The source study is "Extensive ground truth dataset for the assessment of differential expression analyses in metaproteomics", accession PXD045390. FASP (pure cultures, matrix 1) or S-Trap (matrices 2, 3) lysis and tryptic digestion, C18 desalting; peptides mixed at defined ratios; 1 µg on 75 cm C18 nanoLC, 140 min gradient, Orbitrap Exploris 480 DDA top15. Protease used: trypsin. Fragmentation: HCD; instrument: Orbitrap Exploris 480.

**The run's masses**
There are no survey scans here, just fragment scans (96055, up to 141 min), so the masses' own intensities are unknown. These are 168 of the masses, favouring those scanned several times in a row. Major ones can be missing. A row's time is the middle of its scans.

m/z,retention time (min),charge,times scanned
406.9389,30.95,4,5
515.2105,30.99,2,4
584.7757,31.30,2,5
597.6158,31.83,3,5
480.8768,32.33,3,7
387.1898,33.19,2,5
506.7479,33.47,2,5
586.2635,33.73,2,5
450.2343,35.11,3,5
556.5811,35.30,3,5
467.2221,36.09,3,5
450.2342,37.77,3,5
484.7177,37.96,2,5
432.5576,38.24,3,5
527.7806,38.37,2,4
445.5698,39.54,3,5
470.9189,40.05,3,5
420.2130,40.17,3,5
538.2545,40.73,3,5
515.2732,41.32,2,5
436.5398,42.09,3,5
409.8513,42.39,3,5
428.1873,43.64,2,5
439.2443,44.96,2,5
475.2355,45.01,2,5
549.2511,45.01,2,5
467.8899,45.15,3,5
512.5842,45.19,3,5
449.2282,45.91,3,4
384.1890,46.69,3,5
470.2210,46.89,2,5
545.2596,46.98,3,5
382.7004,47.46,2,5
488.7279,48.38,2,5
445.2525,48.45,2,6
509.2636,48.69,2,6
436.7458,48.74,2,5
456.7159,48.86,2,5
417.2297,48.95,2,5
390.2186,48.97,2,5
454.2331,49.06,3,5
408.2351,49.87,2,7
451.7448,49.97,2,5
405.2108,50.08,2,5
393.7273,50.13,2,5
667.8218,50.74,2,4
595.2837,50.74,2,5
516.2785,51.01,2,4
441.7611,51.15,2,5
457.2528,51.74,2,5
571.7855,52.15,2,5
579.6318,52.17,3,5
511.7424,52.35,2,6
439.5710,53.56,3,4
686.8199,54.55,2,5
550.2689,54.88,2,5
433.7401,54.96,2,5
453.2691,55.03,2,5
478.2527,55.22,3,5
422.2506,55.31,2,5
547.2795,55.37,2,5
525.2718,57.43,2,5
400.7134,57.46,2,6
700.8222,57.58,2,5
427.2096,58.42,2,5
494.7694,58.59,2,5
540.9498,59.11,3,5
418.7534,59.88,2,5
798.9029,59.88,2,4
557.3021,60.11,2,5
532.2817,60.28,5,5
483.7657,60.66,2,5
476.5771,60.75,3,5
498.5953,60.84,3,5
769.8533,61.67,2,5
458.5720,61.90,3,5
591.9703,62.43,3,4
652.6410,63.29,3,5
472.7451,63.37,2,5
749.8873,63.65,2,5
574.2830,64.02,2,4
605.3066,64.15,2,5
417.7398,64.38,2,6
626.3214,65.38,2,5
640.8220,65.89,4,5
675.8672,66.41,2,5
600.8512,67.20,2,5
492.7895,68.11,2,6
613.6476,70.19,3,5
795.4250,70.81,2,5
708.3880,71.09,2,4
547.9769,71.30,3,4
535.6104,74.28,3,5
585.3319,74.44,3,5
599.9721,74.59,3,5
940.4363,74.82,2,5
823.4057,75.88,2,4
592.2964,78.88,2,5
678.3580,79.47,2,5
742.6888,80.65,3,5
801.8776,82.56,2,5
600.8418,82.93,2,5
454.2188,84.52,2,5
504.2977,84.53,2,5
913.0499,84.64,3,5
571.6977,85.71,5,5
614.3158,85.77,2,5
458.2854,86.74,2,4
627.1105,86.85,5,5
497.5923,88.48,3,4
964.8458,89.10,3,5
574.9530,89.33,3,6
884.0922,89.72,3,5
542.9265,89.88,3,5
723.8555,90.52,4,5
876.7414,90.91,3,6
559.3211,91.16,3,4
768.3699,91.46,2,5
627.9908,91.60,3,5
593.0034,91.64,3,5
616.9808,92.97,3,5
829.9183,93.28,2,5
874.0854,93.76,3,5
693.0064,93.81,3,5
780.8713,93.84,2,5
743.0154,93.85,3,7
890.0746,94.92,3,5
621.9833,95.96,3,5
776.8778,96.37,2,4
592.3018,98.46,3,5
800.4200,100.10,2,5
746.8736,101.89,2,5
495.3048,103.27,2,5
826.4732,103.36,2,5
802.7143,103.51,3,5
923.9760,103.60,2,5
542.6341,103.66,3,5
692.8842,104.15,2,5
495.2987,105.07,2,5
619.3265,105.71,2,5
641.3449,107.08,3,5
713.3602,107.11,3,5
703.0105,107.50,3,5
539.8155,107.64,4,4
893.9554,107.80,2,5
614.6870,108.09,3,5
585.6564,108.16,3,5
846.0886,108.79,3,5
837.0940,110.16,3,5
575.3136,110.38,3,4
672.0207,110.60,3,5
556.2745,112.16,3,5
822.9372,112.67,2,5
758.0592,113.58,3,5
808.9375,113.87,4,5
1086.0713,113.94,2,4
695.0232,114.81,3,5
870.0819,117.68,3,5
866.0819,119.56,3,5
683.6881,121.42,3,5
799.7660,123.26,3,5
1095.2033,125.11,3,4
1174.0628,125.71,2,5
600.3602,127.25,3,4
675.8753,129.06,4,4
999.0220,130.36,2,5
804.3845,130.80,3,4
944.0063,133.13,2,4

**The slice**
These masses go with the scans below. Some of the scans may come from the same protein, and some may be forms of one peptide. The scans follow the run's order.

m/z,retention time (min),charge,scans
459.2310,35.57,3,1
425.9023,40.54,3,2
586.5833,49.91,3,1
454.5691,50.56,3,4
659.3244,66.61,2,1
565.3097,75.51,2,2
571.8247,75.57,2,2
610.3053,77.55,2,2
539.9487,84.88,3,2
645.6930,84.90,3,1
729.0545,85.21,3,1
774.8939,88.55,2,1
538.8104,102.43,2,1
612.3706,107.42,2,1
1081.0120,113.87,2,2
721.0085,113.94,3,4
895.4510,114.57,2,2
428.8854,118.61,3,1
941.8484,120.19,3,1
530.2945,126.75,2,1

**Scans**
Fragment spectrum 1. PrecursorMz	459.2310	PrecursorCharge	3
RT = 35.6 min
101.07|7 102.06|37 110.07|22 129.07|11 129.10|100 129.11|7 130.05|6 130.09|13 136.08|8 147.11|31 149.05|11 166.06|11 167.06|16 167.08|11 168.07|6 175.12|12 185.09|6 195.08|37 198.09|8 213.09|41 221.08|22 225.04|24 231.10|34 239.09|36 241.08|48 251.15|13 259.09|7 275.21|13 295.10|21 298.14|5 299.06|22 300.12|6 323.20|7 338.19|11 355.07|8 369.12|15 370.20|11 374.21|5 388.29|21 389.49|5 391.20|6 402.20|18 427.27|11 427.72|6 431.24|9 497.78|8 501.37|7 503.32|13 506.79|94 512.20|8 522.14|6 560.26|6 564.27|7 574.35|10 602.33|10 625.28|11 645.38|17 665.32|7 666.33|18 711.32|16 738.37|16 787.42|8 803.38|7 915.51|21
Fragment assignments: no assignments
Best hit: no confident match

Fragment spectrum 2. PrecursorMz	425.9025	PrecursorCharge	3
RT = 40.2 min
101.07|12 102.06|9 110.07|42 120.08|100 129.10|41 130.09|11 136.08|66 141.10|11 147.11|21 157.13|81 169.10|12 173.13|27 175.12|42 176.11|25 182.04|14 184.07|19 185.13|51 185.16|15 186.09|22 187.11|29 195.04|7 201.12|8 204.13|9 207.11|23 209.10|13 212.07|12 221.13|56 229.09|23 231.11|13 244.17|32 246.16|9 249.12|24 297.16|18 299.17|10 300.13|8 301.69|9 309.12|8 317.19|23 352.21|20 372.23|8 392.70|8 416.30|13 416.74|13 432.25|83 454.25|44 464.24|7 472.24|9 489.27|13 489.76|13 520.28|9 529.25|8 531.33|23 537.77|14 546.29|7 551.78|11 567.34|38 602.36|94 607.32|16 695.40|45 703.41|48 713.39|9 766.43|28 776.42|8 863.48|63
Fragment assignments:
432.25  y8^2
157.13  a2
863.48  y8
185.13  b2
695.40  y6
454.25  y4
110.07  H immonium
175.12  y1
567.34  y5
766.43  y7
317.19  y3
297.16  internal-PAQ
537.77  y10-NH3^2
489.27  y9^2
101.07  Q immonium
299.17  b3
246.16  y2
300.13  internal-ANN
546.29  y10^2
Best hit: LANNPAQIHAAR, confident
From: Pyruvate ferredoxin oxidoreductase (pRL120179, Q1M4S9, Rhizobium johnstonii)

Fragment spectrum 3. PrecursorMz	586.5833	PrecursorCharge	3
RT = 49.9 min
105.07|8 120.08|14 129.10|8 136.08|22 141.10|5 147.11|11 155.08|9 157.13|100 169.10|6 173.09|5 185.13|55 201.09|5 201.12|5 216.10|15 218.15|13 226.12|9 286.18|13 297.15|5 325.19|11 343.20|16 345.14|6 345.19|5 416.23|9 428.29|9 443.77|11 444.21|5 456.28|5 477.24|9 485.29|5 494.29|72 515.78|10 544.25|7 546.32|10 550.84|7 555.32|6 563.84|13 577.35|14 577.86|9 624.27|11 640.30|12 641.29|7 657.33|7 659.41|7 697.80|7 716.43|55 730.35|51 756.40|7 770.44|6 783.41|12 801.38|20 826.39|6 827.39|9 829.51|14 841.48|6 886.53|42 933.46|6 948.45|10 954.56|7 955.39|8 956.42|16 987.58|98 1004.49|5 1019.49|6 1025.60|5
Fragment assignments:
136.08  Y immonium
120.08  F immonium
783.41  y7
624.27  y11^2
544.25  y10^2
697.80  y12^2
201.09  b2
173.09  a2
Best hit: EAYFC[+57.0215]SGC[+57.0215]PHSVSTR, fairly confident
From: Pyruvate ferredoxin oxidoreductase (pRL120179, Q1M4S9, Rhizobium johnstonii)
Probable second peptide in the scan: GPAFAPANDASR (2+, m/z 587.29): b2 155.08, b3 226.12, y7 730.35, y8 801.38, y9 948.45, y10 1019.49

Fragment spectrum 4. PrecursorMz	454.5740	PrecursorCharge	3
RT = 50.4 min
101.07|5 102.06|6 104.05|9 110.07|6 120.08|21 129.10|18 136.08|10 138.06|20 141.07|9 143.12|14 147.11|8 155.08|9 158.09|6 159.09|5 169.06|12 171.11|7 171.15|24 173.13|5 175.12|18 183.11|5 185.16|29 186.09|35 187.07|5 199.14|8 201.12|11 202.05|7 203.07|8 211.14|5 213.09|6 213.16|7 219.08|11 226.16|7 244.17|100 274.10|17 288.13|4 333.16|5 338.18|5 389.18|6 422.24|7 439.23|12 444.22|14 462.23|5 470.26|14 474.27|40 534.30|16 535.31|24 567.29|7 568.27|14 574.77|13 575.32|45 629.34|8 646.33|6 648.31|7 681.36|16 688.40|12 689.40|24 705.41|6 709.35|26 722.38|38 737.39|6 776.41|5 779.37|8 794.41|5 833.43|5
Fragment assignments:
244.17  y2
129.10  y1-H2O
681.36  precursor^2
470.26  y4
439.23  b4
201.12  b2
147.11  y1
779.37  b7
226.16  y2-H2O
567.29  b5
110.07  H immonium
646.33  b6-H2O
102.06  E immonium
101.07  Q immonium
183.11  b2-H2O
338.18  b3
173.13  a2
Best hit: SIHTQPDIPEPK, confident
From: Pyruvate ferredoxin oxidoreductase (pRL120179, Q1M4S9, Rhizobium johnstonii)

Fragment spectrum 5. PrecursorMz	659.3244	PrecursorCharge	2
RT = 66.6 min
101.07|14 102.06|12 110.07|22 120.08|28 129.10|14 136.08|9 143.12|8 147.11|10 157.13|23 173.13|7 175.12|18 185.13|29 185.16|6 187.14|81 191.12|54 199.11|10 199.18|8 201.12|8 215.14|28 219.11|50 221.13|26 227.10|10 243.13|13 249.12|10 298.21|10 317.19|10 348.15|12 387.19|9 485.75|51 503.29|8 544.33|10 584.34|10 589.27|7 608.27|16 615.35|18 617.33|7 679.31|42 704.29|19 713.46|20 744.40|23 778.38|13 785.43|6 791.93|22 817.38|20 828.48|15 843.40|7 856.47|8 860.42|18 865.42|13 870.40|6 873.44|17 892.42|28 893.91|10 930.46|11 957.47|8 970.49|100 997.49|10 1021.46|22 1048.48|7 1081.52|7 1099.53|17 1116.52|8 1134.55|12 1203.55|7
Fragment assignments:
970.49  y9
191.12  a2
485.75  y9^2
219.11  b2
120.08  F immonium
744.40  y7
175.12  y1
873.44  y8
1099.53  y10
348.15  b3
102.06  E immonium
317.19  y3
1081.52  y10-H2O
Best hit: AFEPEEANLAAR, confident
From: HTH transcription regulator protein (RL0759, Q1MLA0, Rhizobium johnstonii)
Probable second peptide in the scan: ALLENVAGEM[+15.9949]GAK (2+, m/z 659.84): y1 147.11, b2 185.13, b3 298.21, y6 608.27, y7 679.31, y8 778.38, y9 892.42, y10 1021.46, y11 1134.55

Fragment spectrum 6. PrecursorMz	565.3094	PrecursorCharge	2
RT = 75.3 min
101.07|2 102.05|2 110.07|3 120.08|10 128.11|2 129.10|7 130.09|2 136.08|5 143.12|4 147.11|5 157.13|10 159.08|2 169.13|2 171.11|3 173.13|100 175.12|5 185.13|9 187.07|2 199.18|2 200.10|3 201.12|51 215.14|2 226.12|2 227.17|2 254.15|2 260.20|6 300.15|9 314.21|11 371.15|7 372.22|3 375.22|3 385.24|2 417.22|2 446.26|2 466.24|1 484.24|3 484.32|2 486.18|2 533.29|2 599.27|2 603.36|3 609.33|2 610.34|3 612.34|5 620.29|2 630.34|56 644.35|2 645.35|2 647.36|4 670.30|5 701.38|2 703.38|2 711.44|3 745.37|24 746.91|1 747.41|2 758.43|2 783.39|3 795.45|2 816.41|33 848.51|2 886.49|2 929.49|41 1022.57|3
Fragment assignments:
173.13  a2
630.34  y6
201.12  b2
929.49  y9
816.41  y8
745.37  y7
314.21  b3
157.13  internal-LA-CO
185.13  internal-LA
300.15  internal-LAD
371.15  internal-ADPS
129.10  y1-H2O
260.20  y2
147.11  y1
375.22  y3
484.24  internal-PSADL
227.17  internal-IL
199.18  internal-IL-CO
446.26  y4
187.07  internal-AD
533.29  y5
130.09  y1-NH3
385.24  b4
159.08  internal-SA
Best hit: SILADPSADLK, confident
From: Flavoprotein (RL1498, Q1MJ67, Rhizobium johnstonii)

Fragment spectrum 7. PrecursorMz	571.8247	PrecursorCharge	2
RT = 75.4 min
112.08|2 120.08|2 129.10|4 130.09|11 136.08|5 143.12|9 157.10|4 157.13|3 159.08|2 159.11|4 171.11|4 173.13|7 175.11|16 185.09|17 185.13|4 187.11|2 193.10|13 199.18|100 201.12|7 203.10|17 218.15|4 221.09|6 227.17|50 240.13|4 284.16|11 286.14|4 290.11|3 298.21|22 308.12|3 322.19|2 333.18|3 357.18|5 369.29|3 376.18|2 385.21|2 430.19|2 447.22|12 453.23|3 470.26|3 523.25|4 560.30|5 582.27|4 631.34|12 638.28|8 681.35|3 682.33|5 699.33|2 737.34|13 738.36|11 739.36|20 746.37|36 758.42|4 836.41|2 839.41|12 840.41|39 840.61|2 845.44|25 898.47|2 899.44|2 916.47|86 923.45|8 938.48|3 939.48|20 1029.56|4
Fragment assignments:
199.18  a2
916.47  y9
227.17  b2
746.37  y7
845.44  y8
298.21  b3
447.22  y4
631.34  y6
130.09  y1-NH3
143.12  internal-AV-CO
201.12  y2-NH3
560.30  y5
357.18  internal-AVDA
185.13  internal-IA
1029.56  y10
286.14  internal-AVD
218.15  y2
171.11  internal-AV
129.10  y1-H2O
157.13  internal-IA-CO
333.18  y3
430.19  y4-NH3
898.47  y9-H2O
899.44  y9-NH3
Best hit: LIAVDAINDAK, confident
From: Flavoprotein (RL1498, Q1MJ67, Rhizobium johnstonii)

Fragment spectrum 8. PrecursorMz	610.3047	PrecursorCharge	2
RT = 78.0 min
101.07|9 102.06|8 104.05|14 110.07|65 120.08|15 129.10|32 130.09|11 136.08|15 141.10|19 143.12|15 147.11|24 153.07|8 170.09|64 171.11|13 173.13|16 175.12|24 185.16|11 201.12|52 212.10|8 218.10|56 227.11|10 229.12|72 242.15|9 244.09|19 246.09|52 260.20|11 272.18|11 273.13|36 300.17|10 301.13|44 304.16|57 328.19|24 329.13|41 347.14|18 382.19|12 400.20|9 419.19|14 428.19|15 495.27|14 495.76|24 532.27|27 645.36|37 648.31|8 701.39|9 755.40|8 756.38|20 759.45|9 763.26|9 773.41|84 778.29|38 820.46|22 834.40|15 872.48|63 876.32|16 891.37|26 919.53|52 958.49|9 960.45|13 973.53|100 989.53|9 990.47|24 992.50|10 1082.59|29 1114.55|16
Fragment assignments: no assignments
Best hit: unassigned
Several fragments fit a peptide of similar m/z: NMTVQILDER (2+, m/z 609.81): y1 175.12, b2 246.09, y2 304.16, b3 347.14, y3 419.19, y4 532.27, y5 645.36, y6 773.41, y7 872.48, y8 973.53

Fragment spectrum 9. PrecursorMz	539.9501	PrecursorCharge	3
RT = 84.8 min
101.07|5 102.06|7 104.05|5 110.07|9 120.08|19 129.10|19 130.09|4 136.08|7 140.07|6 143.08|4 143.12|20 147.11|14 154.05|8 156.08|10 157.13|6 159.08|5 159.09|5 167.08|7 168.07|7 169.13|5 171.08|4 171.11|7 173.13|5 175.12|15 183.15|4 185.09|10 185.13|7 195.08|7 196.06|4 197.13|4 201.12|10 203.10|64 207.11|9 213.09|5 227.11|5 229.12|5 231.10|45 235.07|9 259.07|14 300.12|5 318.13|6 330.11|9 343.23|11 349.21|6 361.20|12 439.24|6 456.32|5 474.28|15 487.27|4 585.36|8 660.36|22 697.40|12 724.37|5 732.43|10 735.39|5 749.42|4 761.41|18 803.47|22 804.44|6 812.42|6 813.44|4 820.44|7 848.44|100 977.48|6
Fragment assignments:
143.12  a2
129.10  y1-H2O
120.08  F immonium
147.11  y1
110.07  H immonium
171.11  b2
724.37  y13^2
130.09  y1-NH3
197.13  y3^2
749.42  y7
Best hit: AVIDDHFAPTASFVK, fairly confident
From: Pyruvate ferredoxin oxidoreductase (pRL120179, Q1M4S9, Rhizobium johnstonii)

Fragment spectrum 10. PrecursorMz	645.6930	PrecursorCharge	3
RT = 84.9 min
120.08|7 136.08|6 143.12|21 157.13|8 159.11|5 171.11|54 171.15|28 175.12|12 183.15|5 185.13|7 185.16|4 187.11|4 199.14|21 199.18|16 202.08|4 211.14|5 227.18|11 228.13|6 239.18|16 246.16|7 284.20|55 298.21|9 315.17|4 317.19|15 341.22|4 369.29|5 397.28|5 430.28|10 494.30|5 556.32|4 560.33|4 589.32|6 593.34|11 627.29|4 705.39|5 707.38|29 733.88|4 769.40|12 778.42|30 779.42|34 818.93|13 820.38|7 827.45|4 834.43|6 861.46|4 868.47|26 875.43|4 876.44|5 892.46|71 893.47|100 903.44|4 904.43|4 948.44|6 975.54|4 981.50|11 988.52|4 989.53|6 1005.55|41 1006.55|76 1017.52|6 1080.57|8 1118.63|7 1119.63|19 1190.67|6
Fragment assignments:
171.15  a2
868.47  y15^2
199.14  b2
818.93  y14^2
769.40  y13^2
175.12  y1
298.21  b3
369.29  a4
397.28  b4
556.32  y5
733.88  y12^2
Best hit: VVVVAERPDVWQGNLPR picked at isotope +1, leaning
From: Pyruvate ferredoxin oxidoreductase (pRL120179, Q1M4S9, Rhizobium johnstonii), if the peptide is right

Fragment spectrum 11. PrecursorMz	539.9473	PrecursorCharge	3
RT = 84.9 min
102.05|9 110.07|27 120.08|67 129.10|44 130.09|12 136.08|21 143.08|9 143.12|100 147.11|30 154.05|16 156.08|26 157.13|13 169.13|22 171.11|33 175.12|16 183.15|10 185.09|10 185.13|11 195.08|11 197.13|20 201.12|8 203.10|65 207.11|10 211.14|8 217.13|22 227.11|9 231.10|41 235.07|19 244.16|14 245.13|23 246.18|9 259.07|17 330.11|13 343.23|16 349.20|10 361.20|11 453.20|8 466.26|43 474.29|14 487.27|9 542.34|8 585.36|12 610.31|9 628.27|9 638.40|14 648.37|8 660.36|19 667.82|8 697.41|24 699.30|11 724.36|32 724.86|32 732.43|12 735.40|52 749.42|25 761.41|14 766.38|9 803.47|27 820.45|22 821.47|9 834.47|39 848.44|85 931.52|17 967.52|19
The same precursor as scan 9 and at about the same time. Recurring here: that scan's b2, y1, y3^2, y7 and y13^2.
Fragment assignments:
143.12  a2
120.08  F immonium
129.10  y1-H2O
171.11  b2
724.86  y13^2 13C
724.36  y13^2
147.11  y1
110.07  H immonium
749.42  y7
820.45  y8
197.13  y3^2
967.52  y9
130.09  y1-NH3
246.18  y2
610.31  y11^2
667.82  y12^2
Best hit: AVIDDHFAPTASFVK, confident
From: Pyruvate ferredoxin oxidoreductase (pRL120179, Q1M4S9, Rhizobium johnstonii)
Probable second peptide in the scan: FPVSFVASPK (2+, m/z 539.80): y2 244.16, b2 245.13, y6 648.37, y7 735.40, y8 834.47, y9 931.52

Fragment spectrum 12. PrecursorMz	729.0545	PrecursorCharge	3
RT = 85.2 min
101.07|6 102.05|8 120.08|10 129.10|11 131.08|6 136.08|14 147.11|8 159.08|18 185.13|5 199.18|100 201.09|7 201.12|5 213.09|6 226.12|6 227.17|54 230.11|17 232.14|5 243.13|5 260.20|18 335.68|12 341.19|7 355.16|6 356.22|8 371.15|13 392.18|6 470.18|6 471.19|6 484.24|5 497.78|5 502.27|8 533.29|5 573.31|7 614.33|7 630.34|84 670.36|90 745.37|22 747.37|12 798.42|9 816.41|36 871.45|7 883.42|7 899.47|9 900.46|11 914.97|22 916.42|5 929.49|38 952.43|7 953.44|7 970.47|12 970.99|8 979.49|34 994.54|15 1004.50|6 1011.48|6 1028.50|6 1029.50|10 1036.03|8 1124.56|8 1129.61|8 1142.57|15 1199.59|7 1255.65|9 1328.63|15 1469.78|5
Fragment assignments:
199.18  a2
630.34  y6
227.17  b2
929.49  y9
816.41  y8
979.49  y19^2
745.37  y7
914.97  y18^2
260.20  y2
159.08  internal-GT
1142.57  b11
371.15  internal-ADPS
129.10  y1-H2O
1255.65  b12
1129.61  y11
147.11  y1
1124.56  b11-H2O
356.22  b3
1036.03  y20^2
102.05  E immonium
871.45  y17^2
213.09  internal-PD
131.08  internal-GT-CO
1469.78  y14
185.13  internal-LA
243.13  internal-LE
484.24  internal-PSADL
201.12  internal-SI
533.29  y5
Best hit: LLESGTNPDKSILADPSADLK picked at isotope +1, confident
From: Flavoprotein (RL1498, Q1MJ67, Rhizobium johnstonii)

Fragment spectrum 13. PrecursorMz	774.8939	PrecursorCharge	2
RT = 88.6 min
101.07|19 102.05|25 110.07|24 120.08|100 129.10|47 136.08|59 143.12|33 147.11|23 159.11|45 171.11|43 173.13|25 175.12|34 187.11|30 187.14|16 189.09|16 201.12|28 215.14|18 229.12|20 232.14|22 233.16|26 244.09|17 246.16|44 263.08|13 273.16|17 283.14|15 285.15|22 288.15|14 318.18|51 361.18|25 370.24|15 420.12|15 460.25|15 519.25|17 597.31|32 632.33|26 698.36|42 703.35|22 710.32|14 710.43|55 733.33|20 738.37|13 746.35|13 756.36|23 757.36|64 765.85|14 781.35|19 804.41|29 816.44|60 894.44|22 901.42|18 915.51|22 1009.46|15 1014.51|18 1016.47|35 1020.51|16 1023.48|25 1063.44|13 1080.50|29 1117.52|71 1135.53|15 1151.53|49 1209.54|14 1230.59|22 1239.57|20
Fragment assignments:
120.08  F immonium
1117.52  y10
136.08  Y immonium
318.18  b3
129.10  y1-H2O
171.11  b2
1016.47  y9
143.12  a2
201.12  y2-NH3
361.18  y7-NH3^2
147.11  y1
1230.59  y11
101.07  Q immonium
901.42  y8
738.37  y7
Best hit: VAFLTDYQSAAYAK picked at isotope +1, confident
From: Pyruvate ferredoxin oxidoreductase (pRL120179, Q1M4S9, Rhizobium johnstonii)

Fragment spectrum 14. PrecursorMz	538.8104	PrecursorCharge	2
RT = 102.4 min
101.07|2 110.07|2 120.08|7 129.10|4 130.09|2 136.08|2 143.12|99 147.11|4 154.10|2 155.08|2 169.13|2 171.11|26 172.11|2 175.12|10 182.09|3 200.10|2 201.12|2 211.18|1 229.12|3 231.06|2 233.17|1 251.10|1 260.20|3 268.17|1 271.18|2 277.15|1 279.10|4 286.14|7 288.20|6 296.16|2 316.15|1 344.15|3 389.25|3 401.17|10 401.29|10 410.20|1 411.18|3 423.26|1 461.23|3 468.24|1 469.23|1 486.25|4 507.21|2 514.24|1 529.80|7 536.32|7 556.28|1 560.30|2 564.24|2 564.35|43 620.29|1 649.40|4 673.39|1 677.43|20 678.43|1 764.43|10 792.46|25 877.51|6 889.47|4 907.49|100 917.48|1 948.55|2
Fragment assignments:
175.12  y1
764.43  y6
529.80  precursor-H2O^2
120.08  F immonium
536.32  y4
288.20  y2
877.51  y7
649.40  y5
182.09  b2-H2O
411.18  b4-NH3
389.25  y3
200.10  b2
101.07  a1
172.11  a2
948.55  y8
271.18  y2-NH3
296.16  b3-NH3
410.20  b4-H2O
Best hit: QAIDLFTLR, confident
From: Acetate kinase (ackA, Q1MCE0, Rhizobium johnstonii)
Probable second peptide in the scan: GIDDIYLLR (2+, m/z 539.30): b2 171.11, b3 286.14, b4 401.17, y3 401.29, y4 564.35, y5 677.43, y6 792.46, y7 907.49

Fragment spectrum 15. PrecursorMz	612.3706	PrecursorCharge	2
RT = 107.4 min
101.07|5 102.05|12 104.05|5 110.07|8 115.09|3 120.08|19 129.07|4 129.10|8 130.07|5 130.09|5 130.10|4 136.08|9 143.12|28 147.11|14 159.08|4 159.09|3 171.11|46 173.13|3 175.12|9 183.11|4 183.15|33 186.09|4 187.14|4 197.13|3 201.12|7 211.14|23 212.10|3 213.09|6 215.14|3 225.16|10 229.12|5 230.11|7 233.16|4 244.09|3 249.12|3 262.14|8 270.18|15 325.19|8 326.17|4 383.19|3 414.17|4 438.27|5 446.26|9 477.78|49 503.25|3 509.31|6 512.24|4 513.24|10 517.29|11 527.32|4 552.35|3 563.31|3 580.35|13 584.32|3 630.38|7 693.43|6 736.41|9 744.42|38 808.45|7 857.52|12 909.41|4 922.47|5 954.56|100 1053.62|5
Fragment assignments:
954.56  y9
477.78  y9^2
171.11  b2
744.42  y7
183.15  internal-PI-CO
143.12  a2
211.14  internal-PI
270.18  b3
147.11  y1
580.35  internal-PINLAA
857.52  y8
517.29  y5
446.26  y4
129.10  y1-H2O
325.19  internal-PIN
262.14  y2
201.12  internal-ID-CO
630.38  y6
509.31  internal-PINLA
130.09  y1-NH3
438.27  internal-PINL
1053.62  y10
229.12  internal-ID
527.32  y10^2
197.13  internal-VP
Best hit: GLVPINLAAIDK, confident
From: Pyruvate ferredoxin oxidoreductase (pRL120179, Q1M4S9, Rhizobium johnstonii)

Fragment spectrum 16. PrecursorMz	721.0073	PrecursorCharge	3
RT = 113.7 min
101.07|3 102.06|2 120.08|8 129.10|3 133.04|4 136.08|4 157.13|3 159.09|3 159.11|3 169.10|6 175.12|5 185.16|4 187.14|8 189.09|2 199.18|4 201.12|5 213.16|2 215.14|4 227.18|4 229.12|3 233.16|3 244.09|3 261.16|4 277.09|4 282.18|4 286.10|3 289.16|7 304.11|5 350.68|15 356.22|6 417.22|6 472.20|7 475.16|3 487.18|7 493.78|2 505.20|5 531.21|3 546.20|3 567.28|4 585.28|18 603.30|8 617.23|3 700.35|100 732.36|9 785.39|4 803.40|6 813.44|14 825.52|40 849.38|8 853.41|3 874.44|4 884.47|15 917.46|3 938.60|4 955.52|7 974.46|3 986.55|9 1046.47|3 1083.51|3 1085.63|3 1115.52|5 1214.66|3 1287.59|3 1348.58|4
Fragment assignments:
700.35  y6
585.28  b6
884.47  y8
350.68  y6^2
813.44  y7
732.36  b7
120.08  F immonium
603.30  y5
289.16  y3
472.20  b5
803.40  b8
169.10  internal-PA
417.22  y4
175.12  y1
304.11  b3
282.18  internal-PAI
874.44  b9
133.04  C(cam) immonium
1348.58  b14
785.39  b8-H2O
261.16  internal-IF
567.28  b6-H2O
286.10  b3-H2O
233.16  internal-IF-CO
159.09  W immonium
1287.59  y12
101.07  Q immonium
244.09  internal-AGD
1046.47  b11
189.09  b2
Best hit: TSDPAIFAAGDC[+57.0215]AALPWQGGR, confident
From: Flavoprotein (RL1498, Q1MJ67, Rhizobium johnstonii)

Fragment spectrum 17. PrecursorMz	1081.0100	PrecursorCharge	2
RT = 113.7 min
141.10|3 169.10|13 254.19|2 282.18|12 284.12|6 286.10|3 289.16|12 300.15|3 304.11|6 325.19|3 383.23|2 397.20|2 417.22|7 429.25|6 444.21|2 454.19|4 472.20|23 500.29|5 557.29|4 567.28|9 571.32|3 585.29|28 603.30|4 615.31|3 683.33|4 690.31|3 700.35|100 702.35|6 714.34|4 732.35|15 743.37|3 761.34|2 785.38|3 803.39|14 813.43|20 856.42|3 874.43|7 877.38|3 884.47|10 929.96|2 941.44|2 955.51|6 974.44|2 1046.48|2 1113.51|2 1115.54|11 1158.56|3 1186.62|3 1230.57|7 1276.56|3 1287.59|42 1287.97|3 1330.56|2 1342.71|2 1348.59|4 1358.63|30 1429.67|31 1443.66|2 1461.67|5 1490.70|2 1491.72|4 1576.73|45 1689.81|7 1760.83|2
Same neutral mass as scan 16, at another charge and at about the same time. Shared peaks include scan 16's b14, y3, y4, y5, y6, y7, y8 and y12.
Fragment assignments:
700.35  y6
1576.73  y15
1287.59  y12
1429.67  y14
1358.63  y13
585.29  b6
472.20  b5
813.43  y7
732.35  b7
803.39  b8
169.10  internal-PA
282.18  internal-PAI
289.16  y3
1115.54  y10
884.47  y8
567.28  b6-H2O
1230.57  y11
1689.81  y16
874.43  b9
417.22  y4
955.51  y9
429.25  internal-PAIF
284.12  internal-DPA
304.11  b3
500.29  internal-PAIFA
1461.67  b15
1348.59  b14
557.29  a6
683.33  y6-NH3
714.34  b7-H2O
603.30  y5
454.19  b5-H2O
856.42  b9-H2O
286.10  b3-H2O
785.38  b8-H2O
141.10  internal-PA-CO
444.21  a5
1330.56  b14-H2O
1046.48  b11
1443.66  b15-H2O
Best hit: TSDPAIFAAGDC[+57.0215]AALPWQGGR, confident
From: Flavoprotein (RL1498, Q1MJ67, Rhizobium johnstonii)

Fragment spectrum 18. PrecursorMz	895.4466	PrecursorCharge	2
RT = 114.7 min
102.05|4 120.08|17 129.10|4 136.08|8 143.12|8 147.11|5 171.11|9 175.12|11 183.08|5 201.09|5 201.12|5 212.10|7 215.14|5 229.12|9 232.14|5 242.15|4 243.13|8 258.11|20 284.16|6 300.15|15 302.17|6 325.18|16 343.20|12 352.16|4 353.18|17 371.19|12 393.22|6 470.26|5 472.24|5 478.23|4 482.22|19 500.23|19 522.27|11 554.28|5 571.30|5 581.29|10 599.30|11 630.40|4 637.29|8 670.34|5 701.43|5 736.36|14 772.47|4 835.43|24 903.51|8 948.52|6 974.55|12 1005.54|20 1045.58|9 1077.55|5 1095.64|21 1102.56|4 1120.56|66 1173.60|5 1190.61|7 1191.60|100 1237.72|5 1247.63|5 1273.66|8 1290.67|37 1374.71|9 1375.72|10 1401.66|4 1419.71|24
Fragment assignments:
1191.60  y11
1120.56  y10
1290.67  y12
1419.71  y13
835.43  y7
258.11  b3
1005.54  y9
482.22  b5-H2O
500.23  b5
120.08  F immonium
353.18  b4-H2O
300.15  internal-GLE
736.36  y6
371.19  b4
343.20  a4
522.27  y4
175.12  y1
599.30  b6
581.29  b6-H2O
171.11  internal-GL
229.12  internal-EV
637.29  y5
243.13  internal-LE
143.12  internal-GL-CO
948.52  y8
393.22  y3
201.09  b2
183.08  b2-H2O
670.34  b7
215.14  internal-LE-CO
201.12  internal-EV-CO
102.05  a1
242.15  internal-AGL
1102.56  y10-H2O
Best hit: EAGLEVAN[+0.9840]GIVVDEFAR, confident
From: Flavoprotein (RL1498, Q1MJ67, Rhizobium johnstonii)

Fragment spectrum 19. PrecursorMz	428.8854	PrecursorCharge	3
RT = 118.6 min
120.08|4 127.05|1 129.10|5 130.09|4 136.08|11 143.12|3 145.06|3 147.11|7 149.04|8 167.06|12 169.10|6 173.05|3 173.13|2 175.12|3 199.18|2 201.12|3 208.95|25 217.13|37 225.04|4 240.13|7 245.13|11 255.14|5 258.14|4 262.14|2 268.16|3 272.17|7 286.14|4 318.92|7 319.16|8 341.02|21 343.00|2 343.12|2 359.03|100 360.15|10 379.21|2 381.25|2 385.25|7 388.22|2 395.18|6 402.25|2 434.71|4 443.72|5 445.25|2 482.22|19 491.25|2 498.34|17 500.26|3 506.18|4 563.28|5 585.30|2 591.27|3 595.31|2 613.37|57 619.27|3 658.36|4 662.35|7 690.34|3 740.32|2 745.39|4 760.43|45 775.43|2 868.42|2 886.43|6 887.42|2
Fragment assignments: no assignments
Best hit: no confident match

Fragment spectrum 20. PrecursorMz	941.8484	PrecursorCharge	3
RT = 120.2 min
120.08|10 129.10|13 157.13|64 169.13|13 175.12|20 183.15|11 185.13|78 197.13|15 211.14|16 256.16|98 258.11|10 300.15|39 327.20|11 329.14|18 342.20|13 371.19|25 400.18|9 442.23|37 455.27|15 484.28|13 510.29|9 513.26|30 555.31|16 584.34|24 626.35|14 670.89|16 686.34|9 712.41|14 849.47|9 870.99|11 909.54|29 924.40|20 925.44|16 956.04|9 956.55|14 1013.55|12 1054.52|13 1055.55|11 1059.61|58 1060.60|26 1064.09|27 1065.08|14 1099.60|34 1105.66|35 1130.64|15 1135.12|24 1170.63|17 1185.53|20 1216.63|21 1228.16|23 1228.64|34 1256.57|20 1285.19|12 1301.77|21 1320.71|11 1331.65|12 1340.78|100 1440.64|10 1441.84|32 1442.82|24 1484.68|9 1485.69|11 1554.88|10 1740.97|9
Fragment assignments:
1340.78  y12
256.16  b3
185.13  b2
157.13  a2
1059.61  y9
300.15  internal-ALD
1099.60  y21^2
1441.84  y13
1064.09  y20^2
371.19  internal-ALDA
584.34  y5
1135.12  y22^2
1228.16  y24^2
175.12  y1
329.14  internal-DAAA
1170.63  y23^2
211.14  internal-PL
555.31  b6
670.89  y12^2
1130.64  y10
956.55  y18^2 13C
712.41  y6
626.35  b7
484.28  b5
1013.55  y19^2
1055.55  y20-NH3^2
870.99  y16^2
183.15  internal-PL-CO
258.11  internal-DAA
1554.88  y14
1740.97  y16
956.04  y18^2
849.47  y7
Best hit: AIALDAAATDAVDALTPLAPLHQPQALR, confident
From: Acetate kinase (ackA, Q1MCE0, Rhizobium johnstonii)

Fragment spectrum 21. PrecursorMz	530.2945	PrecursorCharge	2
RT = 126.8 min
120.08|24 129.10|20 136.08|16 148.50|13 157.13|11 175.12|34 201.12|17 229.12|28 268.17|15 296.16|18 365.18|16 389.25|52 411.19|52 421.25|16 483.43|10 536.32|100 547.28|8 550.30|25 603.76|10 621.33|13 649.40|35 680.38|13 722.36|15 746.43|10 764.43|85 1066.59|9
Relative to scan 14, the neutral mass is about 17.03 Da lighter. Shared peaks include that scan's y1, y3, y4, y5 and y6.
Fragment assignments:
536.32  y4
764.43  y6
389.25  y3
411.19  b4
649.40  y5
175.12  y1
229.12  internal-ID
120.08  F immonium
296.16  b3
201.12  internal-ID-CO
268.17  a3
746.43  y6-H2O
Best hit: [-17.0265]-QAIDLFTLR, confident
From: Acetate kinase (ackA, Q1MCE0, Rhizobium johnstonii)

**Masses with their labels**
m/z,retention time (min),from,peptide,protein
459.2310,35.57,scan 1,no label,-
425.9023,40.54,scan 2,LANNPAQIHAAR,Pyruvate ferredoxin oxidoreductase (Q1M4S9)
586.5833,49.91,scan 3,EAYFC[+57.0215]SGC[+57.0215]PHSVSTR,Pyruvate ferredoxin oxidoreductase (Q1M4S9)
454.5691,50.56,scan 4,SIHTQPDIPEPK,Pyruvate ferredoxin oxidoreductase (Q1M4S9)
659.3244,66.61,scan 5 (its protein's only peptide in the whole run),AFEPEEANLAAR,HTH transcription regulator protein (Q1MLA0) (rests on one peptide)
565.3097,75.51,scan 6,SILADPSADLK,Flavoprotein (Q1MJ67)
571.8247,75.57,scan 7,LIAVDAINDAK,Flavoprotein (Q1MJ67)
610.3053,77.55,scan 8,no label,-
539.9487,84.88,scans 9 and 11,AVIDDHFAPTASFVK,Pyruvate ferredoxin oxidoreductase (Q1M4S9)
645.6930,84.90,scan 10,VVVVAERPDVWQGNLPR picked at isotope +1 (uncertain),"Pyruvate ferredoxin oxidoreductase (Q1M4S9), if the peptide is right"
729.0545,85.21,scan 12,LLESGTNPDKSILADPSADLK picked at isotope +1,Flavoprotein (Q1MJ67)
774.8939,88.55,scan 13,VAFLTDYQSAAYAK picked at isotope +1,Pyruvate ferredoxin oxidoreductase (Q1M4S9)
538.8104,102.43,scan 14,QAIDLFTLR,ackA
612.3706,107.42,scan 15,GLVPINLAAIDK,Pyruvate ferredoxin oxidoreductase (Q1M4S9)
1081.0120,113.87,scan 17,TSDPAIFAAGDC[+57.0215]AALPWQGGR,Flavoprotein (Q1MJ67)
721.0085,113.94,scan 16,TSDPAIFAAGDC[+57.0215]AALPWQGGR,Flavoprotein (Q1MJ67)
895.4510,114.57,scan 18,EAGLEVAN[+0.9840]GIVVDEFAR,Flavoprotein (Q1MJ67)
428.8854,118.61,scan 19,no label,-
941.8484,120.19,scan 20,AIALDAAATDAVDALTPLAPLHQPQALR,ackA
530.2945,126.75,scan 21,[-17.0265]-QAIDLFTLR,ackA

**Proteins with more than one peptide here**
- Scans 2, 3, 4, 9, 11, 13 and 15: 6 peptides of Pyruvate ferredoxin oxidoreductase (pRL120179, Q1M4S9, Rhizobium johnstonii). These scans cover residues 2-13, 433-447, 772-783, 816-830, 885-896 and 949-962 of its 1156 residues. Scan 10 may belong here too.
- Scans 6, 7, 12, 16, 17 and 18: 5 peptides of Flavoprotein (RL1498, Q1MJ67, Rhizobium johnstonii). These scans cover residues 251-288, 363-373 and 381-401 of its 405 residues.
- Scans 14, 20 and 21: 2 peptides of Acetate kinase (ackA, Q1MCE0, Rhizobium johnstonii). These scans cover residues 104-131 and 295-303 of its 392 residues.